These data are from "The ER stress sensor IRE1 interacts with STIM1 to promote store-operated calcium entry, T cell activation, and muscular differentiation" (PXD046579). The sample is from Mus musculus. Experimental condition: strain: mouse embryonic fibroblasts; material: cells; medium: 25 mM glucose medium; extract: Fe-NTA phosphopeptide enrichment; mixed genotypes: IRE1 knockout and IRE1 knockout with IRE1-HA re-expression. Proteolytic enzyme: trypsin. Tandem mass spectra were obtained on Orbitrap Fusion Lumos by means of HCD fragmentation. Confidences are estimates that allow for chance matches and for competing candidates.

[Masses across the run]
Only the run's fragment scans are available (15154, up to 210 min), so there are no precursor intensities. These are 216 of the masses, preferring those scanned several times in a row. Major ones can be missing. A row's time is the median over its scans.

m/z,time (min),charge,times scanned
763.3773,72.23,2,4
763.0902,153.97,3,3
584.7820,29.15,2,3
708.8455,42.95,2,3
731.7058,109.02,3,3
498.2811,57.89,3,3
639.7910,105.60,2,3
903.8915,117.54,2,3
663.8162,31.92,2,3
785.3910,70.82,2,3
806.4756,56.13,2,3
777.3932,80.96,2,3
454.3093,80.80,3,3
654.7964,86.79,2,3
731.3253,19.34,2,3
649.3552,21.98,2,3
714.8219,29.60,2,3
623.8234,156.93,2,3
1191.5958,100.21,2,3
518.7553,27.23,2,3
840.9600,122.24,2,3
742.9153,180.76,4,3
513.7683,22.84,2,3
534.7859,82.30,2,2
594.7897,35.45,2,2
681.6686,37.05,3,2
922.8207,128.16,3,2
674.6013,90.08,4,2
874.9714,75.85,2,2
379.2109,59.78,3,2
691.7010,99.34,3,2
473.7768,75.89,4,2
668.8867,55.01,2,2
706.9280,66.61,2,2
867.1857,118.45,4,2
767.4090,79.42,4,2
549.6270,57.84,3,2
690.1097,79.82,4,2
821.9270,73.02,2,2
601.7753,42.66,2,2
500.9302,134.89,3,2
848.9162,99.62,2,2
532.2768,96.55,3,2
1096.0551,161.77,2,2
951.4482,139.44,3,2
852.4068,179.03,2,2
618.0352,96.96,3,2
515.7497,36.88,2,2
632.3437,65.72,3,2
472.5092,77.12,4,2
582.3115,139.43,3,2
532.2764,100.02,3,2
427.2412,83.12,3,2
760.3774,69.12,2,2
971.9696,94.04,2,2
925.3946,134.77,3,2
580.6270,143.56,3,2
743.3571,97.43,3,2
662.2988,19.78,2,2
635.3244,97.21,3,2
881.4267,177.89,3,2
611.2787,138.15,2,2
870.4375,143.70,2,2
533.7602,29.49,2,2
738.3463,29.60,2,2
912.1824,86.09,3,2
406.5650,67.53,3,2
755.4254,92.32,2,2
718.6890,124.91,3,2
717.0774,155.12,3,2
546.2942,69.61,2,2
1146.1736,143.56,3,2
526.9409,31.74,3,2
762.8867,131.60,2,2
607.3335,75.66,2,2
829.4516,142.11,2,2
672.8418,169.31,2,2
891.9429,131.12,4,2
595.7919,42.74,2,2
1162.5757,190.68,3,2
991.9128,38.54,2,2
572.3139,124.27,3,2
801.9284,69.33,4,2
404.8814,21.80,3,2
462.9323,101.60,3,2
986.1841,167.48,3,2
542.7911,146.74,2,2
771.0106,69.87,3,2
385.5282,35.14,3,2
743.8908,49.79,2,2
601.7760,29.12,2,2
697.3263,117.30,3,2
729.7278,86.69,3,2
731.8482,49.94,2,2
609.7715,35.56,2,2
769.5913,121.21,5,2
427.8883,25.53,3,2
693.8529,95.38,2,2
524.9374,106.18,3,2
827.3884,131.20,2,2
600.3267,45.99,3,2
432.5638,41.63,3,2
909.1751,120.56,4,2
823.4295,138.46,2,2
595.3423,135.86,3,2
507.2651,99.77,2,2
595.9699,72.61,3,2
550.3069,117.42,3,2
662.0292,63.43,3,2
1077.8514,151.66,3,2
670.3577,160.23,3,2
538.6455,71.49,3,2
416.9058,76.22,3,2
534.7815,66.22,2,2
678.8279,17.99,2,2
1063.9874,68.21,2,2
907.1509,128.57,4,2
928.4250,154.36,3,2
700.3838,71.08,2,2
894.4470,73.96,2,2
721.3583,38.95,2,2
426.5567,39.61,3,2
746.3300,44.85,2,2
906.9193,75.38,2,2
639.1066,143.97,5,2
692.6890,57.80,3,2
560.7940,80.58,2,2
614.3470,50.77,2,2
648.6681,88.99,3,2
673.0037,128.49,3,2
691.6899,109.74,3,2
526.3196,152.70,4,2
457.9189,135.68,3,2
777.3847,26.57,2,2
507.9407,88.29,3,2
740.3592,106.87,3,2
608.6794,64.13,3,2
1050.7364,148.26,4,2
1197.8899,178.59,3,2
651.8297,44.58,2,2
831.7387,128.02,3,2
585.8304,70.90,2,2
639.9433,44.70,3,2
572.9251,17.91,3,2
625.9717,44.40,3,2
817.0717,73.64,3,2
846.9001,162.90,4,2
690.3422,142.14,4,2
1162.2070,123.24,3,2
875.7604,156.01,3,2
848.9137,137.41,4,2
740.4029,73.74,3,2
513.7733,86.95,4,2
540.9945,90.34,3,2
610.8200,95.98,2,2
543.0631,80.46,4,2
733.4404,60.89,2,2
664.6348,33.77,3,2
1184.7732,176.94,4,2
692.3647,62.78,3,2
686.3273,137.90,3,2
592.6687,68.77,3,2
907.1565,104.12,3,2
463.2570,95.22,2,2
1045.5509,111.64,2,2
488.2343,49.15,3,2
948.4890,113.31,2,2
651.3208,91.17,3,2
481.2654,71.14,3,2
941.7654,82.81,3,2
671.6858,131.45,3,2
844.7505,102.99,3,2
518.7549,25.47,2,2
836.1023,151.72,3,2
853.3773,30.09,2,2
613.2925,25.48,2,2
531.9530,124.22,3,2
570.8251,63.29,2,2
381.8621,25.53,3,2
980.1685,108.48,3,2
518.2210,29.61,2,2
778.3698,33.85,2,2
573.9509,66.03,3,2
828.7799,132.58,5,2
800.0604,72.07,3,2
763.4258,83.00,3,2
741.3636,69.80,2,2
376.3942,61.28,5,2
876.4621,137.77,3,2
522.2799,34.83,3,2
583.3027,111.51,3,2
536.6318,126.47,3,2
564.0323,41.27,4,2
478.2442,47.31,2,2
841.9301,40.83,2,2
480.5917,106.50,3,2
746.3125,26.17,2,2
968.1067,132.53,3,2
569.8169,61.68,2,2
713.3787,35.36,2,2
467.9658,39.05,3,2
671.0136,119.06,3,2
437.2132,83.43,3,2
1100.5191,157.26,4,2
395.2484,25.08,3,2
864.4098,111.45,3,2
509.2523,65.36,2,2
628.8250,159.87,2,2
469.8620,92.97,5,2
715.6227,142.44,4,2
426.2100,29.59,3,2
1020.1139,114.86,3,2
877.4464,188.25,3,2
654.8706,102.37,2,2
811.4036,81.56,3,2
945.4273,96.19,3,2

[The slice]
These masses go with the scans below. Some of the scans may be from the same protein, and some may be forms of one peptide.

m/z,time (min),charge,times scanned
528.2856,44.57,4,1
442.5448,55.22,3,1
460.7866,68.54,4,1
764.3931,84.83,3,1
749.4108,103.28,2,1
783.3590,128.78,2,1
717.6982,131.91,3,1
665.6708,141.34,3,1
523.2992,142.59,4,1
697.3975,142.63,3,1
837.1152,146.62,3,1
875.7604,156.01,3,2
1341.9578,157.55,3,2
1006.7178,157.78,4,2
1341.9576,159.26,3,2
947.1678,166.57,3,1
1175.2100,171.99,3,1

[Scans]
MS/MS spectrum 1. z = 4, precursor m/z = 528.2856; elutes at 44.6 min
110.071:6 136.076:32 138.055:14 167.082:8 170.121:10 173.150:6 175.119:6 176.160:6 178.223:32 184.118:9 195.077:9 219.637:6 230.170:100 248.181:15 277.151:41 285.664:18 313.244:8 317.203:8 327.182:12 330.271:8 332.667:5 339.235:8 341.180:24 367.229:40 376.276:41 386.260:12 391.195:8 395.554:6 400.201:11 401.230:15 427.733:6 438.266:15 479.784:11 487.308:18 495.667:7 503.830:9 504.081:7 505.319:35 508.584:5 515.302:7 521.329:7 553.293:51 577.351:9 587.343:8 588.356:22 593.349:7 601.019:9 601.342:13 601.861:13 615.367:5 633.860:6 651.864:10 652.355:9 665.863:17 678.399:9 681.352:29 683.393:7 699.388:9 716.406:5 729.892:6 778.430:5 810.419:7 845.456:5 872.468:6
Assignment: (tmt)-HADQYK(tmt)EQM(ox)EK(tmt) (99%)
From: Myosin-10 (Myh10, Q61879)
Ion assignments:
110.071 6 imm H
136.076 32 imm Y
138.055 14 n/a
167.082 8 n/a
170.121 10 n/a
173.150 6 n/a
175.119 6 n/a
176.160 6 n/a
178.223 32 n/a
184.118 9 b1^2
195.077 9 n/a
219.637 6 b2^2
230.170 100 cleaved tag
248.181 15 n/a
277.151 41 b3^2
285.664 18 n/a
313.244 8 n/a
317.203 8 n/a
327.182 12 n/a
330.271 8 n/a
332.667 5 b4-17^2
339.235 8 a1
341.180 24 b4^2
367.229 40 b1
376.276 41 y1
386.260 12 n/a
391.195 8 n/a
395.554 6 n/a
400.201 11 n/a
401.230 15 b6^3
427.733 6 n/a
438.266 15 b2
479.784 11 n/a
487.308 18 y2-18
495.667 7 n/a
503.830 9 n/a
504.081 7 n/a
505.319 35 y2
508.584 5 n/a
515.302 7 n/a
521.329 7 internal YK(tmt)
553.293 51 b3
577.351 9 n/a
587.343 8 n/a
588.356 22 y3-64
593.349 7 n/a
601.019 9 n/a
601.342 13 b6^2
601.861 13 y6-64^2
615.367 5 internal K(tmt)EQ
633.860 6 y6^2
651.864 10 n/a
652.355 9 y3
665.863 17 b7^2
678.399 9 n/a
681.352 29 b4
683.393 7 n/a
699.388 9 n/a
716.406 5 n/a
729.892 6 b8^2
778.430 5 internal QYK(tmt)E
810.419 7 n/a
845.456 5 y5-64
872.468 6 n/a

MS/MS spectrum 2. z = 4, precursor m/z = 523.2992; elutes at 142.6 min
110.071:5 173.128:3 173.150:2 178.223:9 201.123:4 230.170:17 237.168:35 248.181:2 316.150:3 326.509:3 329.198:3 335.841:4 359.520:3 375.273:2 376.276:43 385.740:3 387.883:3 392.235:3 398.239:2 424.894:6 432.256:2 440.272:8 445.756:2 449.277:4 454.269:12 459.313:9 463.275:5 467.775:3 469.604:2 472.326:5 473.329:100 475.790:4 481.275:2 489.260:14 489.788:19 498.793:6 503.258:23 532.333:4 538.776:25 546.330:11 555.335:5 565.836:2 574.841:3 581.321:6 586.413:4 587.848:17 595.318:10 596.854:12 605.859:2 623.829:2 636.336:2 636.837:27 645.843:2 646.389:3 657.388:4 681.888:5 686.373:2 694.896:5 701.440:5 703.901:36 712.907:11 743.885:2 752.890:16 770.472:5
Assignment: (tmt)-TRTS(ph)LHALTVDLPK(tmt) (45%); else (tmt)-T(ph)RTSLHALTVDLPK(tmt) (35%); else (tmt)-TRT(ph)SLHALTVDLPK(tmt) (15%)
From: FERM, ARHGEF and pleckstrin domain-containing protein 2 (Farp2, Q91VS8)
Ion assignments, assuming the first:
110.071 5 imm H
173.128 3 internal TV-28
173.150 2 n/a
178.223 9 n/a
201.123 4 internal TV
230.170 17 cleaved tag
237.168 35 y2^2
248.181 2 n/a
316.150 3 internal TVD
326.509 3 n/a
329.198 3 b4-98^2
335.841 4 b6^3
359.520 3 b7^3
375.273 2 n/a
376.276 43 y1
385.740 3 b5-98^2
387.883 3 n/a
392.235 3 n/a
398.239 2 n/a
424.894 6 n/a
432.256 2 n/a
440.272 8 n/a
445.756 2 n/a
449.277 4 n/a
454.269 12 b6-98^2
459.313 9 n/a
463.275 5 n/a
467.775 3 n/a
469.604 2 n/a
472.326 5 n/a
473.329 100 y2
475.790 4 n/a
481.275 2 n/a
489.260 14 n/a
489.788 19 b7-98^2
498.793 6 n/a
503.258 23 b6^2
532.333 4 n/a
538.776 25 b7^2
546.330 11 b8-98^2
555.335 5 n/a
565.836 2 n/a
574.841 3 n/a
581.321 6 n/a
586.413 4 y3
587.848 17 n/a
595.318 10 b8^2
596.854 12 b9-98^2
605.859 2 n/a
623.829 2 n/a
636.336 2 n/a
636.837 27 b9-18^2
645.843 2 b9^2
646.389 3 b10-98^2
657.388 4 b4-98
681.888 5 n/a
686.373 2 b10-18^2
694.896 5 n/a
701.440 5 y4
703.901 36 b11-98^2
712.907 11 n/a
743.885 2 b11-18^2
752.890 16 b11^2
770.472 5 b5-98

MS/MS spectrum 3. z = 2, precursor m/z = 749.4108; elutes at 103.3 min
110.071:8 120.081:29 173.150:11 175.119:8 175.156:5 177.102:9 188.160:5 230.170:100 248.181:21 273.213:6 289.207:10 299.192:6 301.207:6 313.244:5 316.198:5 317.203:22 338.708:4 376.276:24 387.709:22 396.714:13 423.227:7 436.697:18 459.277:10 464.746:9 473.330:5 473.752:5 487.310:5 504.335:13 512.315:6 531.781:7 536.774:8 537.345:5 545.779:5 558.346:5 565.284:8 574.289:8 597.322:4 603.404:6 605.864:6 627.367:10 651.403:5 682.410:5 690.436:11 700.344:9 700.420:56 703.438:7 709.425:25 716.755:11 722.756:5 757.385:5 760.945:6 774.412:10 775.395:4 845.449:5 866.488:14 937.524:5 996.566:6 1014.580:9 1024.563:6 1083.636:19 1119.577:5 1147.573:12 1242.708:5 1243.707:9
Assignment: (tmt)-SPS(ph)NISVQK(tmt) (90%)
From: IQ domain-containing protein E (Iqce, Q6PCQ0)
Ion assignments:
110.071 8 n/a
120.081 29 n/a
173.150 11 n/a
175.119 8 n/a
175.156 5 n/a
177.102 9 n/a
188.160 5 n/a
230.170 100 cleaved tag
248.181 21 n/a
273.213 6 n/a
289.207 10 a1
299.192 6 n/a
301.207 6 n/a
313.244 5 n/a
316.198 5 n/a
317.203 22 b1
338.708 4 n/a
376.276 24 y1
387.709 22 n/a
396.714 13 n/a
423.227 7 n/a
436.697 18 n/a
459.277 10 n/a
464.746 9 n/a
473.330 5 n/a
473.752 5 n/a
487.310 5 y2-17
504.335 13 y2
512.315 6 n/a
531.781 7 n/a
536.774 8 n/a
537.345 5 n/a
545.779 5 n/a
558.346 5 n/a
565.284 8 n/a
574.289 8 n/a
597.322 4 b4-98
603.404 6 y3
605.864 6 n/a
627.367 10 n/a
651.403 5 n/a
682.410 5 n/a
690.436 11 y4
700.344 9 n/a
700.420 56 precursor-98^2
703.438 7 n/a
709.425 25 n/a
716.755 11 n/a
722.756 5 n/a
757.385 5 n/a
760.945 6 n/a
774.412 10 n/a
775.395 4 n/a
845.449 5 n/a
866.488 14 n/a
937.524 5 n/a
996.566 6 n/a
1014.580 9 n/a
1024.563 6 b8-98
1083.636 19 y8-98
1119.577 5 n/a
1147.573 12 n/a
1242.708 5 n/a
1243.707 9 n/a

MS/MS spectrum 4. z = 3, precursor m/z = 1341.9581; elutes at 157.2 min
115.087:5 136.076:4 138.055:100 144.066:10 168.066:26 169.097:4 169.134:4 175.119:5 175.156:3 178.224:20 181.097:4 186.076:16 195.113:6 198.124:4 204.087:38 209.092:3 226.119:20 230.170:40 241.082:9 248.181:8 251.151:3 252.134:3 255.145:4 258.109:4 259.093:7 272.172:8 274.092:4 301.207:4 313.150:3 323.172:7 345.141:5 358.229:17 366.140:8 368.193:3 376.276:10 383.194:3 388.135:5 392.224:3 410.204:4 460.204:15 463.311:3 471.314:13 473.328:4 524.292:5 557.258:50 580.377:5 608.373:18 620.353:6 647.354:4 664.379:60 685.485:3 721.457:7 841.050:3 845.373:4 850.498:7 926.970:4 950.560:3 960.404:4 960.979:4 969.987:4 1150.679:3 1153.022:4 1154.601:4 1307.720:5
Assignment: (tmt)-QLHIEGASLELSDDDTESK(tmt)TS(ph)DVNDTQPPQSE (25%); else (tmt)-QLHIEGASLELSDDDTES(ph)K(tmt)TSDVNDTQPPQSE (20%); else (tmt)-QLHIEGASLELSDDDTESK(tmt)TSDVNDT(ph)QPPQSE (15%); else (tmt)-QLHIEGASLELSDDDTESK(tmt)T(ph)SDVNDTQPPQSE (10%); else something else (30%)
From: Myosin-10 (Myh10, Q61879), if the peptide is right
Ion assignments, assuming the first:
115.087 5 n/a
136.076 4 n/a
138.055 100 n/a
144.066 10 n/a
168.066 26 n/a
169.097 4 n/a
169.134 4 n/a
175.119 5 n/a
175.156 3 n/a
178.224 20 n/a
181.097 4 n/a
186.076 16 n/a
195.113 6 n/a
198.124 4 n/a
204.087 38 n/a
209.092 3 n/a
226.119 20 n/a
230.170 40 cleaved tag
241.082 9 n/a
248.181 8 n/a
251.151 3 n/a
252.134 3 n/a
255.145 4 n/a
258.109 4 internal EGA
259.093 7 n/a
272.172 8 n/a
274.092 4 n/a
301.207 4 n/a
313.150 3 internal PQS
323.172 7 internal QPP
345.141 5 y3-18
358.229 17 b1
366.140 8 n/a
368.193 3 n/a
376.276 10 n/a
383.194 3 n/a
388.135 5 n/a
392.224 3 n/a
410.204 4 internal PPQS
460.204 15 y4
463.311 3 n/a
471.314 13 b2
473.328 4 n/a
524.292 5 b8-18^2
557.258 50 y5
580.377 5 a3
608.373 18 b3
620.353 6 n/a
647.354 4 n/a
664.379 60 n/a
685.485 3 n/a
721.457 7 b4
841.050 3 n/a
845.373 4 n/a
850.498 7 b5
926.970 4 b15^2
950.560 3 n/a
960.404 4 n/a
960.979 4 n/a
969.987 4 n/a
1150.679 3 n/a
1153.022 4 n/a
1154.601 4 n/a
1307.720 5 b10

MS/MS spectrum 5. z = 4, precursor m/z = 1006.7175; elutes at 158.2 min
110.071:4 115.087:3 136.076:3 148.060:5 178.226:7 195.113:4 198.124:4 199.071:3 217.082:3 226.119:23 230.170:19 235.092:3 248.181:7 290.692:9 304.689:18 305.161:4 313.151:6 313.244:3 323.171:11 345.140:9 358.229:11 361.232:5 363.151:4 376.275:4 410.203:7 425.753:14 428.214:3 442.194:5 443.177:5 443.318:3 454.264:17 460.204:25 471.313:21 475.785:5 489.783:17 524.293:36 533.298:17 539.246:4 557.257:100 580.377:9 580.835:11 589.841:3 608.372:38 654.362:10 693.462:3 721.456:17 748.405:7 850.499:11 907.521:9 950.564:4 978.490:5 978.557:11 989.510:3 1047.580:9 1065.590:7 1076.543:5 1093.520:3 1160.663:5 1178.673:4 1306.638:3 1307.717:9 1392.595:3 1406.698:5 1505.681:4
Assignment: (tmt)-QLHIEGASLELSDDDTES(ph)K(tmt)TSDVNDTQPPQSE (25%); else (tmt)-QLHIEGASLELS(ph)DDDTESK(tmt)TSDVNDTQPPQSE (25%); else (tmt)-QLHIEGASLELSDDDTESK(tmt)TS(ph)DVNDTQPPQSE (20%); else (tmt)-QLHIEGASLELSDDDTESK(tmt)T(ph)SDVNDTQPPQSE (15%); else something else (15%)
From: Myosin-10 (Myh10, Q61879)
Ion assignments, assuming the first:
110.071 4 imm H
115.087 3 n/a
136.076 3 n/a
148.060 5 y1
178.226 7 n/a
195.113 4 internal PP
198.124 4 internal QP-28
199.071 3 n/a
217.082 3 y2-18
226.119 23 internal QP
230.170 19 cleaved tag
235.092 3 y2
248.181 7 n/a
290.692 9 n/a
304.689 18 b3^2
305.161 4 n/a
313.151 6 internal PQS
313.244 3 n/a
323.171 11 internal QPP
345.140 9 y3-18
358.229 11 b1
361.232 5 b4^2
363.151 4 y3
376.275 4 n/a
410.203 7 internal PPQS
425.753 14 b5^2
428.214 3 n/a
442.194 5 y4-18
443.177 5 y4-17
443.318 3 a2
454.264 17 b6^2
460.204 25 y4
471.313 21 b2
475.785 5 n/a
489.783 17 b7^2
524.293 36 b8-18^2
533.298 17 b8^2
539.246 4 y5-18
557.257 100 y5
580.377 9 a3
580.835 11 b9-18^2
589.841 3 b9^2
608.372 38 b3
654.362 10 b10^2
693.462 3 a4
721.456 17 b4
748.405 7 n/a
850.499 11 b5
907.521 9 b6
950.564 4 a7
978.490 5 n/a
978.557 11 b7
989.510 3 n/a
1047.580 9 b8-18
1065.590 7 b8
1076.543 5 n/a
1093.520 3 n/a
1160.663 5 b9-18
1178.673 4 b9
1306.638 3 n/a
1307.717 9 b10
1392.595 3 n/a
1406.698 5 b22-98^2
1505.681 4 n/a

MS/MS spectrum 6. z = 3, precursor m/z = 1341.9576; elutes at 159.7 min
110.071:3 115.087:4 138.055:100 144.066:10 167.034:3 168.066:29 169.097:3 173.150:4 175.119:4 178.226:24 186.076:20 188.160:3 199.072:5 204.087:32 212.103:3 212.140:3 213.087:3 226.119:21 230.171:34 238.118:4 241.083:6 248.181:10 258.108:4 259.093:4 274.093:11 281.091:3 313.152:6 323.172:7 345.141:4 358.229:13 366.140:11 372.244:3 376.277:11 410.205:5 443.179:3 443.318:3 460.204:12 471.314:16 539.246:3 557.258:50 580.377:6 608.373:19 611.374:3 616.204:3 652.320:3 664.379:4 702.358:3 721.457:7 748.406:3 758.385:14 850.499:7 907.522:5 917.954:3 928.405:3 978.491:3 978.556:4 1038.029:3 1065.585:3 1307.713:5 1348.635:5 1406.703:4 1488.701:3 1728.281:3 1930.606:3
Assignment: (tmt)-QLHIEGASLELS(ph)DDDTESK(tmt)TSDVNDTQPPQSE (60%); else (tmt)-QLHIEGASLELSDDDTES(ph)K(tmt)TSDVNDTQPPQSE (10%); else (tmt)-QLHIEGASLELSDDDTESK(tmt)TS(ph)DVNDTQPPQSE (5%); else (tmt)-QLHIEGASLELSDDDTESK(tmt)T(ph)SDVNDTQPPQSE (5%); else something else (20%)
From: Myosin-10 (Myh10, Q61879)
Ion assignments, assuming the first:
110.071 3 imm H
115.087 4 n/a
138.055 100 n/a
144.066 10 n/a
167.034 3 n/a
168.066 29 n/a
169.097 3 n/a
173.150 4 n/a
175.119 4 n/a
178.226 24 n/a
186.076 20 n/a
188.160 3 n/a
199.072 5 n/a
204.087 32 n/a
212.103 3 n/a
212.140 3 n/a
213.087 3 n/a
226.119 21 n/a
230.171 34 cleaved tag
238.118 4 n/a
241.083 6 n/a
248.181 10 n/a
258.108 4 internal EGA
259.093 4 n/a
274.093 11 n/a
281.091 3 n/a
313.152 6 internal PQS
323.172 7 internal QPP
345.141 4 y3-18
358.229 13 b1
366.140 11 n/a
372.244 3 n/a
376.277 11 n/a
410.205 5 internal PPQS
443.179 3 y4-17
443.318 3 a2
460.204 12 y4
471.314 16 b2
539.246 3 y5-18
557.258 50 y5
580.377 6 a3
608.373 19 b3
611.374 3 n/a
616.204 3 n/a
652.320 3 n/a
664.379 4 n/a
702.358 3 n/a
721.457 7 b4
748.406 3 n/a
758.385 14 n/a
850.499 7 b5
907.522 5 b6
917.954 3 b15-98^2
928.405 3 n/a
978.491 3 n/a
978.556 4 b7
1038.029 3 n/a
1065.585 3 b8
1307.713 5 b10
1348.635 5 n/a
1406.703 4 b22-98^2
1488.701 3 n/a
1728.281 3 y30-98^2
1930.606 3 n/a

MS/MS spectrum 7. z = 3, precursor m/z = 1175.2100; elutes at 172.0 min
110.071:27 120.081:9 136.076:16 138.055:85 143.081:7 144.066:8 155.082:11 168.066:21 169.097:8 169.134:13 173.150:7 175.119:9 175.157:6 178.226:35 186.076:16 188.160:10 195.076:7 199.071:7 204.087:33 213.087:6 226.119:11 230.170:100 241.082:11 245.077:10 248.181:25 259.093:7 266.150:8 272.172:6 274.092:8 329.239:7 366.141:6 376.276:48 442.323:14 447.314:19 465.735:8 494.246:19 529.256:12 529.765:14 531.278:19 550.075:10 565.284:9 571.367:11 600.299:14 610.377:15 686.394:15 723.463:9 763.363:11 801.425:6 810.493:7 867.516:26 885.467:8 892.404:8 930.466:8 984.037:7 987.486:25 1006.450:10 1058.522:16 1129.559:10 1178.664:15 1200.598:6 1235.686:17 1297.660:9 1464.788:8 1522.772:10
Assignment: (tmt)-WDS(ph)YENM(ox)SADGEVLHTQGPVDGSLYAK(tmt) (99%)
From: Tensin-3 (Tns3, Q5SSZ5)
Ion assignments:
110.071 27 imm H
120.081 9 n/a
136.076 16 imm Y
138.055 85 n/a
143.081 7 n/a
144.066 8 n/a
155.082 11 n/a
168.066 21 n/a
169.097 8 n/a
169.134 13 n/a
173.150 7 n/a
175.119 9 n/a
175.157 6 n/a
178.226 35 n/a
186.076 16 n/a
188.160 10 n/a
195.076 7 n/a
199.071 7 n/a
204.087 33 n/a
213.087 6 n/a
226.119 11 n/a
230.170 100 cleaved tag
241.082 11 n/a
245.077 10 n/a
248.181 25 n/a
259.093 7 n/a
266.150 8 n/a
272.172 6 n/a
274.092 8 n/a
329.239 7 n/a
366.141 6 n/a
376.276 48 y1
442.323 14 n/a
447.314 19 y2
465.735 8 n/a
494.246 19 n/a
529.256 12 n/a
529.765 14 n/a
531.278 19 b2
550.075 10 n/a
565.284 9 n/a
571.367 11 n/a
600.299 14 b3-98
610.377 15 y3
686.394 15 n/a
723.463 9 y4
763.363 11 b4-98
801.425 6 y13^2
810.493 7 y5
867.516 26 y6
885.467 8 n/a
892.404 8 b5-98
930.466 8 n/a
984.037 7 n/a
987.486 25 n/a
1006.450 10 b6-98
1058.522 16 n/a
1129.559 10 n/a
1178.664 15 y9
1200.598 6 n/a
1235.686 17 y10
1297.660 9 n/a
1464.788 8 y12
1522.772 10 n/a

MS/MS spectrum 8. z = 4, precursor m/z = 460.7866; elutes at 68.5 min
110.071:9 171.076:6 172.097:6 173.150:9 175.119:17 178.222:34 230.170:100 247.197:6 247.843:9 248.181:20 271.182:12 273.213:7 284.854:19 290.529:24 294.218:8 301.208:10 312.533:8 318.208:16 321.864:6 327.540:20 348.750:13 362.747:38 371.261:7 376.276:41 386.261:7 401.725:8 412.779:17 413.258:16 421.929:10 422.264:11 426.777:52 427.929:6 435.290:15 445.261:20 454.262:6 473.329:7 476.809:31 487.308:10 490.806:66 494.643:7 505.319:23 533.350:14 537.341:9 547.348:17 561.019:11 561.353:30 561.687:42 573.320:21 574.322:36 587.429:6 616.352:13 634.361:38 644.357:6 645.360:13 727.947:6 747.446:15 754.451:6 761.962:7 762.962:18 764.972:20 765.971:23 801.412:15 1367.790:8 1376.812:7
Assignment: (tmt)-K(tmt)HQQLLEEK(tmt) (99%)
From: Myosin-10 (Myh10, Q61879)
Ion assignments:
110.071 9 imm H
171.076 6 n/a
172.097 6 n/a
173.150 9 n/a
175.119 17 n/a
178.222 34 n/a
230.170 100 cleaved tag
247.197 6 n/a
247.843 9 n/a
248.181 20 n/a
271.182 12 n/a
273.213 7 n/a
284.854 19 b3^3
290.529 24 n/a
294.218 8 b1^2
301.208 10 n/a
312.533 8 n/a
318.208 16 n/a
321.864 6 n/a
327.540 20 b4^3
348.750 13 n/a
362.747 38 b2^2
371.261 7 n/a
376.276 41 y1
386.261 7 n/a
401.725 8 n/a
412.779 17 n/a
413.258 16 n/a
421.929 10 n/a
422.264 11 n/a
426.777 52 b3^2
427.929 6 n/a
435.290 15 n/a
445.261 20 n/a
454.262 6 n/a
473.329 7 n/a
476.809 31 n/a
487.308 10 y2-18
490.806 66 b4^2
494.643 7 n/a
505.319 23 y2
533.350 14 n/a
537.341 9 n/a
547.348 17 b5^2
561.019 11 n/a
561.353 30 n/a
561.687 42 n/a
573.320 21 n/a
574.322 36 n/a
587.429 6 b1
616.352 13 y3-18
634.361 38 y3
644.357 6 n/a
645.360 13 n/a
727.947 6 n/a
747.446 15 y4
754.451 6 n/a
761.962 7 n/a
762.962 18 n/a
764.972 20 n/a
765.971 23 n/a
801.412 15 n/a
1367.790 8 n/a
1376.812 7 n/a

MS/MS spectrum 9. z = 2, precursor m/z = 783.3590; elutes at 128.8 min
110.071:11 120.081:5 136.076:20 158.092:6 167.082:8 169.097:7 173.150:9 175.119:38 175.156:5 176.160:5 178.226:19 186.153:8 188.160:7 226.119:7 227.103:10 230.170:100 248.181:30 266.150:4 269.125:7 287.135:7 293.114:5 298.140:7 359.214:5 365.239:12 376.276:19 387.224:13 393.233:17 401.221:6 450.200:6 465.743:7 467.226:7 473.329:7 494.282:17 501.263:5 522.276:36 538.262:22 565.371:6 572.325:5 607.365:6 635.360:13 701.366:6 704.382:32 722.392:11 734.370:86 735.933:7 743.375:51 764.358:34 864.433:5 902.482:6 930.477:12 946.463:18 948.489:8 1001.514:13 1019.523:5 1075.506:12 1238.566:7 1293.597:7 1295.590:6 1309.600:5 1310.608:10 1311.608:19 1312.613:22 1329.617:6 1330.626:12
Assignment: (tmt)-YEIS(ph)PEAYER (99%)
From: Tubulin-folding cofactor B (Tbcb, Q9D1E6)
Ion assignments:
110.071 11 n/a
120.081 5 n/a
136.076 20 imm Y
158.092 6 y1-17
167.082 8 n/a
169.097 7 n/a
173.150 9 n/a
175.119 38 y1
175.156 5 n/a
176.160 5 n/a
178.226 19 n/a
186.153 8 n/a
188.160 7 n/a
226.119 7 n/a
227.103 10 internal PE
230.170 100 cleaved tag
248.181 30 n/a
266.150 4 n/a
269.125 7 n/a
287.135 7 y2-17
293.114 5 internal YE
298.140 7 internal PEA
359.214 5 n/a
365.239 12 a1
376.276 19 n/a
387.224 13 n/a
393.233 17 b1
401.221 6 n/a
450.200 6 y3-17
465.743 7 n/a
467.226 7 y3
473.329 7 n/a
494.282 17 a2
501.263 5 n/a
522.276 36 b2
538.262 22 y4
565.371 6 n/a
572.325 5 n/a
607.365 6 a3
635.360 13 b3
701.366 6 n/a
704.382 32 b4-98
722.392 11 n/a
734.370 86 precursor-98^2
735.933 7 n/a
743.375 51 n/a
764.358 34 y6
864.433 5 n/a
902.482 6 n/a
930.477 12 b6-98
946.463 18 y8-98
948.489 8 n/a
1001.514 13 b7-98
1019.523 5 n/a
1075.506 12 y9-98
1238.566 7 n/a
1293.597 7 n/a
1295.590 6 n/a
1309.600 5 n/a
1310.608 10 n/a
1311.608 19 n/a
1312.613 22 n/a
1329.617 6 n/a
1330.626 12 n/a

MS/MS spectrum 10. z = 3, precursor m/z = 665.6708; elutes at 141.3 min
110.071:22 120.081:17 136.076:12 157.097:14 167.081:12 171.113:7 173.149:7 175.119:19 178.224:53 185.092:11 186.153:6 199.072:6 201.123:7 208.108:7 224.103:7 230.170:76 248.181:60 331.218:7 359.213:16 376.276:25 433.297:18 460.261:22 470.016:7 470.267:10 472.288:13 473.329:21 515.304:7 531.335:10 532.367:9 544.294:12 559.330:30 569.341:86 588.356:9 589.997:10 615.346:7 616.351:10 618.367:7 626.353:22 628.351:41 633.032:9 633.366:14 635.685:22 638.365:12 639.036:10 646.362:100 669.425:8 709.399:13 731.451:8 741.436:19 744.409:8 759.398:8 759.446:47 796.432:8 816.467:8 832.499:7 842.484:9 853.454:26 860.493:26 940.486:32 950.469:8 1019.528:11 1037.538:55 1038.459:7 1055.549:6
Assignment: (tmt)-ETVSLTPSGSAS(ph)PPSLR (98%)
From: IQ domain-containing protein E (Iqce, Q6PCQ0)
Ion assignments:
110.071 22 n/a
120.081 17 n/a
136.076 12 n/a
157.097 14 internal PS-28
167.081 12 internal PS-18
171.113 7 n/a
173.149 7 n/a
175.119 19 y1
178.224 53 n/a
185.092 11 internal PS
186.153 6 n/a
199.072 6 n/a
201.123 7 internal TV
208.108 7 n/a
224.103 7 n/a
230.170 76 cleaved tag
248.181 60 n/a
331.218 7 a1
359.213 16 b1
376.276 25 n/a
433.297 18 n/a
460.261 22 b2
470.016 7 n/a
470.267 10 n/a
472.288 13 y4
473.329 21 n/a
515.304 7 n/a
531.335 10 a3
532.367 9 n/a
544.294 12 n/a
559.330 30 b3
569.341 86 y5
588.356 9 n/a
589.997 10 n/a
615.346 7 n/a
616.351 10 n/a
618.367 7 a4
626.353 22 n/a
628.351 41 b4-18
633.032 9 n/a
633.366 14 n/a
635.685 22 n/a
638.365 12 y6-98
639.036 10 n/a
646.362 100 b4
669.425 8 n/a
709.399 13 y7-98
731.451 8 a5
741.436 19 b5-18
744.409 8 n/a
759.398 8 n/a
759.446 47 b5
796.432 8 y8-98
816.467 8 n/a
832.499 7 a6
842.484 9 b6-18
853.454 26 y9-98
860.493 26 b6
940.486 32 y10-98
950.469 8 n/a
1019.528 11 n/a
1037.538 55 y11-98
1038.459 7 y10
1055.549 6 n/a

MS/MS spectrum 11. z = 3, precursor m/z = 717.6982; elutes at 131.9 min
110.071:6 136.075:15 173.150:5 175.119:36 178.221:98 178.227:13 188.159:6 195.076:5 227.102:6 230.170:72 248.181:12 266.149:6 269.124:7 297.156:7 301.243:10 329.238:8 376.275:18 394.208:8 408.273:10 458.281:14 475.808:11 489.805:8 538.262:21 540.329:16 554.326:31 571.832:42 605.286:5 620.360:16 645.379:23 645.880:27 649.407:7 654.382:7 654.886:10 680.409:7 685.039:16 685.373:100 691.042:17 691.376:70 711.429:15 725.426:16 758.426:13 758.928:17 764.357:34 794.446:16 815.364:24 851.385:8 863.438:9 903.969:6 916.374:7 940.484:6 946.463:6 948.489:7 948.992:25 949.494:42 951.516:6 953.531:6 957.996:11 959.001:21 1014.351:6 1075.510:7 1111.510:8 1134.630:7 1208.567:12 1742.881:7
Against scan 9, this peptide measures about 585.37 Da heavier. Shared peaks include scan 9's y1, y4 and y6.
Assignment: (tmt)-VEK(tmt)YEIS(ph)PEAYER (99%)
From: Tubulin-folding cofactor B (Tbcb, Q9D1E6)
Ion assignments:
110.071 6 n/a
136.075 15 imm Y
173.150 5 n/a
175.119 36 y1
178.221 98 n/a
178.227 13 n/a
188.159 6 n/a
195.076 5 n/a
227.102 6 n/a
230.170 72 cleaved tag
248.181 12 n/a
266.149 6 n/a
269.124 7 n/a
297.156 7 n/a
301.243 10 a1
329.238 8 b1
376.275 18 n/a
394.208 8 n/a
408.273 10 b3^2
458.281 14 b2
475.808 11 n/a
489.805 8 b4^2
538.262 21 y4
540.329 16 n/a
554.326 31 b5^2
571.832 42 n/a
605.286 5 n/a
620.360 16 n/a
645.379 23 b7-98^2
645.880 27 b7-98^2+i
649.407 7 n/a
654.382 7 n/a
654.886 10 n/a
680.409 7 n/a
685.039 16 precursor-98^3
685.373 100 n/a
691.042 17 n/a
691.376 70 n/a
711.429 15 n/a
725.426 16 n/a
758.426 13 b9-98^2
758.928 17 b9-98^2+i
764.357 34 y6
794.446 16 n/a
815.364 24 n/a
851.385 8 n/a
863.438 9 n/a
903.969 6 n/a
916.374 7 n/a
940.484 6 n/a
946.463 6 y8-98
948.489 7 n/a
948.992 25 n/a
949.494 42 n/a
951.516 6 n/a
953.531 6 n/a
957.996 11 n/a
959.001 21 n/a
1014.351 6 n/a
1075.510 7 y9-98
1111.510 8 n/a
1134.630 7 n/a
1208.567 12 n/a
1742.881 7 n/a

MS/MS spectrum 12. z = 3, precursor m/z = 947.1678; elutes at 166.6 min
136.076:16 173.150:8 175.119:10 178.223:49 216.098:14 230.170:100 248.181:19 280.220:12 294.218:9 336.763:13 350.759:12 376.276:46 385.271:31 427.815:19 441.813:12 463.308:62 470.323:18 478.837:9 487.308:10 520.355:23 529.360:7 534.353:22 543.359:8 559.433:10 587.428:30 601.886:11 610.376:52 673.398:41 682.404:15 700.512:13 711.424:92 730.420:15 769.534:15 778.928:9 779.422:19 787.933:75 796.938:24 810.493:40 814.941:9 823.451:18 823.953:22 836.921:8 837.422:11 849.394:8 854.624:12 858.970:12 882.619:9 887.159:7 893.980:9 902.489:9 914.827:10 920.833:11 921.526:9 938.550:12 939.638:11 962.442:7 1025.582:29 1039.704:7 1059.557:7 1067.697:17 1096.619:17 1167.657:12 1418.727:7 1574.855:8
Assignment: (tmt)-K(tmt)LS(ph)IGQYDNDAASQVTFSK(tmt) (99%)
From: Tensin-3 (Tns3, Q5SSZ5)
Ion assignments:
136.076 16 imm Y
173.150 8 n/a
175.119 10 n/a
178.223 49 n/a
216.098 14 internal SQ
230.170 100 cleaved tag
248.181 19 n/a
280.220 12 n/a
294.218 9 b1^2
336.763 13 n/a
350.759 12 b2^2
376.276 46 y1
385.271 31 b3-98^2
427.815 19 n/a
441.813 12 b4-98^2
463.308 62 y2
470.323 18 b5-98^2
478.837 9 n/a
487.308 10 n/a
520.355 23 n/a
529.360 7 n/a
534.353 22 b6-98^2
543.359 8 n/a
559.433 10 a1
587.428 30 b1
601.886 11 n/a
610.376 52 y3
673.398 41 b8-98^2
682.404 15 n/a
700.512 13 b2
711.424 92 y4
730.420 15 b9-98^2
769.534 15 b3-98
778.928 9 n/a
779.422 19 n/a
787.933 75 b10-98^2
796.938 24 n/a
810.493 40 y5
814.941 9 n/a
823.451 18 b11-98^2
823.953 22 b11-98^2+i
836.921 8 b10^2
837.422 11 b10^2+i
849.394 8 n/a
854.624 12 n/a
858.970 12 b12-98^2
882.619 9 b4-98
887.159 7 n/a
893.980 9 n/a
902.489 9 b13-98^2
914.827 10 n/a
920.833 11 n/a
921.526 9 y6-17
938.550 12 y6
939.638 11 b5-98
962.442 7 n/a
1025.582 29 y7
1039.704 7 n/a
1059.557 7 n/a
1067.697 17 b6-98
1096.619 17 y8
1167.657 12 y9
1418.727 7 n/a
1574.855 8 b10-98

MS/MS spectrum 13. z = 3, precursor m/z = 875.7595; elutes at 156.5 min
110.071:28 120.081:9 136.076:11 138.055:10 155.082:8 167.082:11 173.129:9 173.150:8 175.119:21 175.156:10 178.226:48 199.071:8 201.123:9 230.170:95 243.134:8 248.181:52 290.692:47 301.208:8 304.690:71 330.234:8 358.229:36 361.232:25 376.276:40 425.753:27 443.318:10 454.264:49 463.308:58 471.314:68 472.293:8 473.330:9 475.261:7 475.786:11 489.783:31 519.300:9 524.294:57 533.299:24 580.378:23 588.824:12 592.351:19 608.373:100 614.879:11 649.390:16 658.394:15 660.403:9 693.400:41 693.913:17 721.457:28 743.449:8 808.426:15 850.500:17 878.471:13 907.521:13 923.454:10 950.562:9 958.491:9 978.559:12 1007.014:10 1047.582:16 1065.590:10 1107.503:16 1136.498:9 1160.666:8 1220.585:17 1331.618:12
Assignment: (tmt)-QLHIEGASLELS(ph)DDDTESK(tmt) (99%)
From: Myosin-10 (Myh10, Q61879)
Ion assignments:
110.071 28 imm H
120.081 9 n/a
136.076 11 n/a
138.055 10 n/a
155.082 8 n/a
167.082 11 n/a
173.129 9 internal SL-28
173.150 8 n/a
175.119 21 n/a
175.156 10 n/a
178.226 48 n/a
199.071 8 n/a
201.123 9 internal SL
230.170 95 cleaved tag
243.134 8 internal IE
248.181 52 n/a
290.692 47 n/a
301.208 8 n/a
304.690 71 b3^2
330.234 8 a1
358.229 36 b1
361.232 25 b4^2
376.276 40 y1
425.753 27 b5^2
443.318 10 a2
454.264 49 b6^2
463.308 58 y2
471.314 68 b2
472.293 8 n/a
473.330 9 n/a
475.261 7 n/a
475.786 11 n/a
489.783 31 b7^2
519.300 9 n/a
524.294 57 b8-18^2
533.299 24 b8^2
580.378 23 a3
588.824 12 n/a
592.351 19 y3
608.373 100 b3
614.879 11 n/a
649.390 16 n/a
658.394 15 n/a
660.403 9 n/a
693.400 41 y4
693.913 17 n/a
721.457 28 b4
743.449 8 n/a
808.426 15 y5
850.500 17 b5
878.471 13 n/a
907.521 13 b6
923.454 10 y6
950.562 9 a7
958.491 9 n/a
978.559 12 b7
1007.014 10 n/a
1047.582 16 b8-18
1065.590 10 b8
1107.503 16 y8-98
1136.498 9 n/a
1160.666 8 b9-18
1220.585 17 y9-98
1331.618 12 n/a

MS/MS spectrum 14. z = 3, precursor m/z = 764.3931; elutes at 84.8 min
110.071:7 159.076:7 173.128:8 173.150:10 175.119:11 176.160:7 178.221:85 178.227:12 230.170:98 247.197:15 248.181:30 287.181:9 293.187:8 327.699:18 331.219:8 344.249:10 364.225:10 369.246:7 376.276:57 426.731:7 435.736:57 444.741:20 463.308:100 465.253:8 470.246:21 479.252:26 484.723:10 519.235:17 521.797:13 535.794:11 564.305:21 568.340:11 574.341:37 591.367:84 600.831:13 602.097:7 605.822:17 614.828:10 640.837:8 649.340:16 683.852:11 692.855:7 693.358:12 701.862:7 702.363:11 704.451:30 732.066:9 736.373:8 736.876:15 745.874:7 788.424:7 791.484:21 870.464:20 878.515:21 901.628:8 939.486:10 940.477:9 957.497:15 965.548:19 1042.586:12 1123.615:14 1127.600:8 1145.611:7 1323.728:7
Assignment: (tmt)-RAQS(ph)TDSLGTSSSLQSK(tmt) (95%)
From: Rab GTPase-binding effector protein 1 (Rabep1, O35551)
Ion assignments:
110.071 7 n/a
159.076 7 internal GT
173.128 8 n/a
173.150 10 n/a
175.119 11 n/a
176.160 7 n/a
178.221 85 n/a
178.227 12 n/a
230.170 98 cleaved tag
247.197 15 n/a
248.181 30 n/a
287.181 9 y3-18^2
293.187 8 b3^2
327.699 18 b4-98^2
331.219 8 n/a
344.249 10 n/a
364.225 10 n/a
369.246 7 n/a
376.276 57 y1
426.731 7 n/a
435.736 57 b6-98^2
444.741 20 n/a
463.308 100 y2
465.253 8 n/a
470.246 21 n/a
479.252 26 b7-98^2
484.723 10 b6^2
519.235 17 b7-18^2
521.797 13 n/a
535.794 11 b8-98^2
564.305 21 b9-98^2
568.340 11 b3-17
574.341 37 y3-17
591.367 84 y3
600.831 13 n/a
602.097 7 n/a
605.822 17 n/a
614.828 10 b10-98^2
640.837 8 n/a
649.340 16 n/a
683.852 11 n/a
692.855 7 n/a
693.358 12 n/a
701.862 7 b12-98^2
702.363 11 b12-98^2+i
704.451 30 y4
732.066 9 n/a
736.373 8 n/a
736.876 15 n/a
745.874 7 n/a
788.424 7 n/a
791.484 21 y5
870.464 20 b6-98
878.515 21 y6
901.628 8 n/a
939.486 10 n/a
940.477 9 n/a
957.497 15 b7-98
965.548 19 y7
1042.586 12 n/a
1123.615 14 y9
1127.600 8 b9-98
1145.611 7 n/a
1323.728 7 y11

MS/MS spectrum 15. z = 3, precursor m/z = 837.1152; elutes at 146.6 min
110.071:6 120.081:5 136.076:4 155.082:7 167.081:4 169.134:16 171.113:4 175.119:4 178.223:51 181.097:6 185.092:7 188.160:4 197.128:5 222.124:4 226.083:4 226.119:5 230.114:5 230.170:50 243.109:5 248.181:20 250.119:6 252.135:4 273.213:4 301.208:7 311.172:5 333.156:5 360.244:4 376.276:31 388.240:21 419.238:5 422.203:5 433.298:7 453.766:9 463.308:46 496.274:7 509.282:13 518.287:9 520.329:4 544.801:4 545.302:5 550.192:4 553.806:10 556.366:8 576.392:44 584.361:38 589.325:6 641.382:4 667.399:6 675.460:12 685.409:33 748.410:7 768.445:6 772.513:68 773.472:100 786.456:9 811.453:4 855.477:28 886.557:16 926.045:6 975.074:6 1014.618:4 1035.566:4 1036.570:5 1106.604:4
Assignment: (tmt)-ASPVTTS(ph)PTAATTQNPVLSK(tmt) (95%)
From: Ligand-dependent corepressor (Lcor, Q6ZPI3)
Ion assignments:
110.071 6 n/a
120.081 5 n/a
136.076 4 n/a
155.082 7 n/a
167.081 4 internal SP-18
169.134 16 internal PV-28
171.113 4 n/a
175.119 4 n/a
178.223 51 n/a
181.097 6 n/a
185.092 7 internal SP
188.160 4 n/a
197.128 5 internal PV
222.124 4 n/a
226.083 4 n/a
226.119 5 n/a
230.114 5 internal TQ
230.170 50 cleaved tag
243.109 5 internal QN
248.181 20 n/a
250.119 6 n/a
252.135 4 n/a
273.213 4 a1
301.208 7 b1
311.172 5 internal NPV
333.156 5 n/a
360.244 4 a2
376.276 31 y1
388.240 21 b2
419.238 5 n/a
422.203 5 n/a
433.298 7 n/a
453.766 9 n/a
463.308 46 y2
496.274 7 n/a
509.282 13 n/a
518.287 9 n/a
520.329 4 n/a
544.801 4 n/a
545.302 5 n/a
550.192 4 n/a
553.806 10 n/a
556.366 8 a4
576.392 44 y3
584.361 38 b4
589.325 6 n/a
641.382 4 n/a
667.399 6 b5-18
675.460 12 y4
685.409 33 b5
748.410 7 n/a
768.445 6 b6-18
772.513 68 y5
773.472 100 n/a
786.456 9 b6
811.453 4 n/a
855.477 28 b7-98
886.557 16 y6
926.045 6 n/a
975.074 6 n/a
1014.618 4 y7
1035.566 4 n/a
1036.570 5 n/a
1106.604 4 n/a

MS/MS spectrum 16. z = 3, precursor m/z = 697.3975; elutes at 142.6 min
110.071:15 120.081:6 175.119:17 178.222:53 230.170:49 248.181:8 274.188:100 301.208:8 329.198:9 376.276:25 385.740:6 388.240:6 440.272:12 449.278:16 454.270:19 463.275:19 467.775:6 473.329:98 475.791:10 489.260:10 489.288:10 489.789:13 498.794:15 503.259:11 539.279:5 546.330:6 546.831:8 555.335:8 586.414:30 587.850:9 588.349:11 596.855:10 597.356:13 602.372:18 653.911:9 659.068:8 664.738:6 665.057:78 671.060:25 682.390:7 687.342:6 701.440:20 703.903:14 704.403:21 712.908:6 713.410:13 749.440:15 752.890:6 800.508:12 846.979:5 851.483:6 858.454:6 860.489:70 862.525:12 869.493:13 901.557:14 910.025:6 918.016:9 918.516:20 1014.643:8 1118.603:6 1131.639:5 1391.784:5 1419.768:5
Assignment: (tmt)-T(ph)RTSLHALTVDLPK(tmt) (55%); else (tmt)-TRTS(ph)LHALTVDLPK(tmt) (30%); else (tmt)-TRT(ph)SLHALTVDLPK(tmt) (15%)
From: FERM, ARHGEF and pleckstrin domain-containing protein 2 (Farp2, Q91VS8)
Ion assignments, assuming the first:
110.071 15 imm H
120.081 6 n/a
175.119 17 n/a
178.222 53 n/a
230.170 49 cleaved tag
248.181 8 n/a
274.188 100 n/a
301.208 8 n/a
329.198 9 b4-98^2
376.276 25 y1
385.740 6 b5-98^2
388.240 6 n/a
440.272 12 n/a
449.278 16 n/a
454.270 19 b6-98^2
463.275 19 n/a
467.775 6 n/a
473.329 98 y2
475.791 10 n/a
489.260 10 n/a
489.288 10 n/a
489.789 13 b7-98^2
498.794 15 n/a
503.259 11 b6^2
539.279 5 n/a
546.330 6 b8-98^2
546.831 8 n/a
555.335 8 n/a
586.414 30 y3
587.850 9 n/a
588.349 11 n/a
596.855 10 b9-98^2
597.356 13 b9-98^2+i
602.372 18 n/a
653.911 9 n/a
659.068 8 n/a
664.738 6 precursor-98^3
665.057 78 n/a
671.060 25 n/a
682.390 7 n/a
687.342 6 n/a
701.440 20 y4
703.903 14 b11-98^2
704.403 21 b11-98^2+i
712.908 6 n/a
713.410 13 n/a
749.440 15 n/a
752.890 6 b11^2
800.508 12 y5
846.979 5 n/a
851.483 6 n/a
858.454 6 n/a
860.489 70 n/a
862.525 12 n/a
869.493 13 n/a
901.557 14 y6
910.025 6 n/a
918.016 9 n/a
918.516 20 n/a
1014.643 8 y7
1118.603 6 n/a
1131.639 5 n/a
1391.784 5 n/a
1419.768 5 n/a

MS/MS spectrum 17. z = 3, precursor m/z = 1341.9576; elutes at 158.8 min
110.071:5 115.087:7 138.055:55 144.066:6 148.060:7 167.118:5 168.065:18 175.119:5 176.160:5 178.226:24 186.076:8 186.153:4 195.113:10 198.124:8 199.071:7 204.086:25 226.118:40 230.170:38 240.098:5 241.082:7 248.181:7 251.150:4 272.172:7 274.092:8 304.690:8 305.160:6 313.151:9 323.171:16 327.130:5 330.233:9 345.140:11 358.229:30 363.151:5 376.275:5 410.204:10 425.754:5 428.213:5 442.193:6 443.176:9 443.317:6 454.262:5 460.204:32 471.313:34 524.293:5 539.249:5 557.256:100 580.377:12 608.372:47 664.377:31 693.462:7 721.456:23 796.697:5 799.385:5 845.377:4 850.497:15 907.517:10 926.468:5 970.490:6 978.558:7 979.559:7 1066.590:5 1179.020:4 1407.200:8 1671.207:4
Against scan 13, this peptide measures about 1398.59 Da heavier. Recurring here: that scan's b3, b3^2, b4, b5, b5^2, b6, b6^2 and b7.
Assignment: (tmt)-QLHIEGAS(ph)LELSDDDTESK(tmt)TSDVNDTQPPQSE (80%); else something else (20%)
From: Myosin-10 (Myh10, Q61879), if the peptide is right
Ion assignments:
110.071 5 imm H
115.087 7 n/a
138.055 55 n/a
144.066 6 n/a
148.060 7 y1
167.118 5 internal PP-28
168.065 18 n/a
175.119 5 n/a
176.160 5 n/a
178.226 24 n/a
186.076 8 n/a
186.153 4 n/a
195.113 10 internal PP
198.124 8 internal QP-28
199.071 7 n/a
204.086 25 n/a
226.118 40 internal QP
230.170 38 cleaved tag
240.098 5 n/a
241.082 7 n/a
248.181 7 n/a
251.150 4 internal LH
272.172 7 n/a
274.092 8 n/a
304.690 8 b3^2
305.160 6 n/a
313.151 9 internal PQS
323.171 16 internal QPP
327.130 5 n/a
330.233 9 a1
345.140 11 y3-18
358.229 30 b1
363.151 5 y3
376.275 5 n/a
410.204 10 internal PPQS
425.754 5 b5^2
428.213 5 n/a
442.193 6 y4-18
443.176 9 y4-17
443.317 6 a2
454.262 5 b6^2
460.204 32 y4
471.313 34 b2
524.293 5 b8-98^2
539.249 5 y5-18
557.256 100 y5
580.377 12 a3
608.372 47 b3
664.377 31 n/a
693.462 7 a4
721.456 23 b4
796.697 5 n/a
799.385 5 n/a
845.377 4 n/a
850.497 15 b5
907.517 10 b6
926.468 5 n/a
970.490 6 n/a
978.558 7 b7
979.559 7 b7+i
1066.590 5 n/a
1179.020 4 n/a
1407.200 8 n/a
1671.207 4 n/a

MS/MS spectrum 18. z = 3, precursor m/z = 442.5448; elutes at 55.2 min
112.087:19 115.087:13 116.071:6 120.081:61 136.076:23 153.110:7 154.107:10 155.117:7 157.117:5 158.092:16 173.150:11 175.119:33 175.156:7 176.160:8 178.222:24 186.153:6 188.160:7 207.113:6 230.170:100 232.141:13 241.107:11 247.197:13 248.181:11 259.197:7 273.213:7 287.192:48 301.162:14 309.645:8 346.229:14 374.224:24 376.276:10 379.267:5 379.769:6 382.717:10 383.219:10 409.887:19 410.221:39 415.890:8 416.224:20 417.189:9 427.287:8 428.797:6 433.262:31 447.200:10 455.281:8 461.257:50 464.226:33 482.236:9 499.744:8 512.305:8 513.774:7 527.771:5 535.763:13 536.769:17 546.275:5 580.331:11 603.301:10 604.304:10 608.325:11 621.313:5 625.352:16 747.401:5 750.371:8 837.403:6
Assignment: (tmt)-GSSFRYS(ph)GR (98%)
From: FERM, ARHGEF and pleckstrin domain-containing protein 2 (Farp2, Q91VS8) (or a close relative)
Ion assignments:
112.087 19 imm R-17
115.087 13 n/a
116.071 6 n/a
120.081 61 imm F
136.076 23 imm Y
153.110 7 n/a
154.107 10 n/a
155.117 7 n/a
157.117 5 n/a
158.092 16 y1-17
173.150 11 n/a
175.119 33 y1
175.156 7 n/a
176.160 8 n/a
178.222 24 n/a
186.153 6 n/a
188.160 7 n/a
207.113 6 n/a
230.170 100 cleaved tag
232.141 13 y2
241.107 11 n/a
247.197 13 n/a
248.181 11 n/a
259.197 7 a1
273.213 7 n/a
287.192 48 b1
301.162 14 y3-98
309.645 8 n/a
346.229 14 a2
374.224 24 b2
376.276 10 n/a
379.267 5 n/a
379.769 6 n/a
382.717 10 b5^2
383.219 10 n/a
409.887 19 precursor-98^3
410.221 39 n/a
415.890 8 n/a
416.224 20 n/a
417.189 9 n/a
427.287 8 n/a
428.797 6 n/a
433.262 31 a3
447.200 10 n/a
455.281 8 n/a
461.257 50 b3
464.226 33 y4-98
482.236 9 n/a
499.744 8 n/a
512.305 8 n/a
513.774 7 n/a
527.771 5 n/a
535.763 13 n/a
536.769 17 n/a
546.275 5 n/a
580.331 11 a4
603.301 10 n/a
604.304 10 n/a
608.325 11 b4
621.313 5 n/a
625.352 16 n/a
747.401 5 b5-17
750.371 8 n/a
837.403 6 n/a

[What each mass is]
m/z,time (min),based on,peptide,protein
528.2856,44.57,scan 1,(tmt)-HADQYK(tmt)EQM(ox)EK(tmt),Myh10
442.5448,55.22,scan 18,(tmt)-GSSFRYS(ph)GR,Farp2 (or a close relative)
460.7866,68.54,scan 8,(tmt)-K(tmt)HQQLLEEK(tmt),Myh10
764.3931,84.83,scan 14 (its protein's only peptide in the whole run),(tmt)-RAQS(ph)TDSLGTSSSLQSK(tmt),Rabep1 (rests on one peptide)
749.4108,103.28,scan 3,(tmt)-SPS(ph)NISVQK(tmt),Iqce
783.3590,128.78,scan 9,(tmt)-YEIS(ph)PEAYER,Tbcb
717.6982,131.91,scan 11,(tmt)-VEK(tmt)YEIS(ph)PEAYER,Tbcb
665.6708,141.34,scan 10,(tmt)-ETVSLTPSGSAS(ph)PPSLR,Iqce
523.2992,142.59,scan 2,(tmt)-TRTS(ph)LHALTVDLPK(tmt) (site uncertain),Farp2
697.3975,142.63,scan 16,(tmt)-T(ph)RTSLHALTVDLPK(tmt) (site uncertain),Farp2
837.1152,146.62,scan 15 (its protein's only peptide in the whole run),(tmt)-ASPVTTS(ph)PTAATTQNPVLSK(tmt),Lcor (rests on one peptide)
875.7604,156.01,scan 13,(tmt)-QLHIEGASLELS(ph)DDDTESK(tmt),Myh10
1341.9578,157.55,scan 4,(tmt)-QLHIEGASLELSDDDTESK(tmt)TS(ph)DVNDTQPPQSE (only a guess),"Myh10, if the peptide is right"
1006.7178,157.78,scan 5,(tmt)-QLHIEGASLELSDDDTES(ph)K(tmt)TSDVNDTQPPQSE (site uncertain),Myh10
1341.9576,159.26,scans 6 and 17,(tmt)-QLHIEGAS(ph)LELSDDDTESK(tmt)TSDVNDTQPPQSE (uncertain),"Myh10, if the peptide is right"
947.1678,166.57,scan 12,(tmt)-K(tmt)LS(ph)IGQYDNDAASQVTFSK(tmt),Tns3
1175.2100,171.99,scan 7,(tmt)-WDS(ph)YENM(ox)SADGEVLHTQGPVDGSLYAK(tmt),Tns3

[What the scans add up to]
- Scans 1, 5, 6, 8 and 13: 4 peptides of Myosin-10 (Myh10, Q61879). These scans cover residues 881-889, 1864-1874 and 1945-1976 of its 1976 residues. Scans 4 and 17 may belong here too.
- Scans 2, 16 and 18: 2 peptides of FERM, ARHGEF and pleckstrin domain-containing protein 2 (Farp2, Q91VS8). These scans cover residues 338-346 and 372-385 of its 1065 residues. 1 of the peptides could also come from a close relative.
- Scans 3 and 10: 2 peptides of IQ domain-containing protein E (Iqce, Q6PCQ0). These scans cover residues 372-380 and 650-666 of its 778 residues.
- Scans 7 and 12: 2 peptides of Tensin-3 (Tns3, Q5SSZ5). These scans cover residues 330-356 and 767-785 of its 1440 residues.
- Scans 9 and 11: 2 peptides of Tubulin-folding cofactor B (Tbcb, Q9D1E6). These scans cover residues 104-116 of its 244 residues.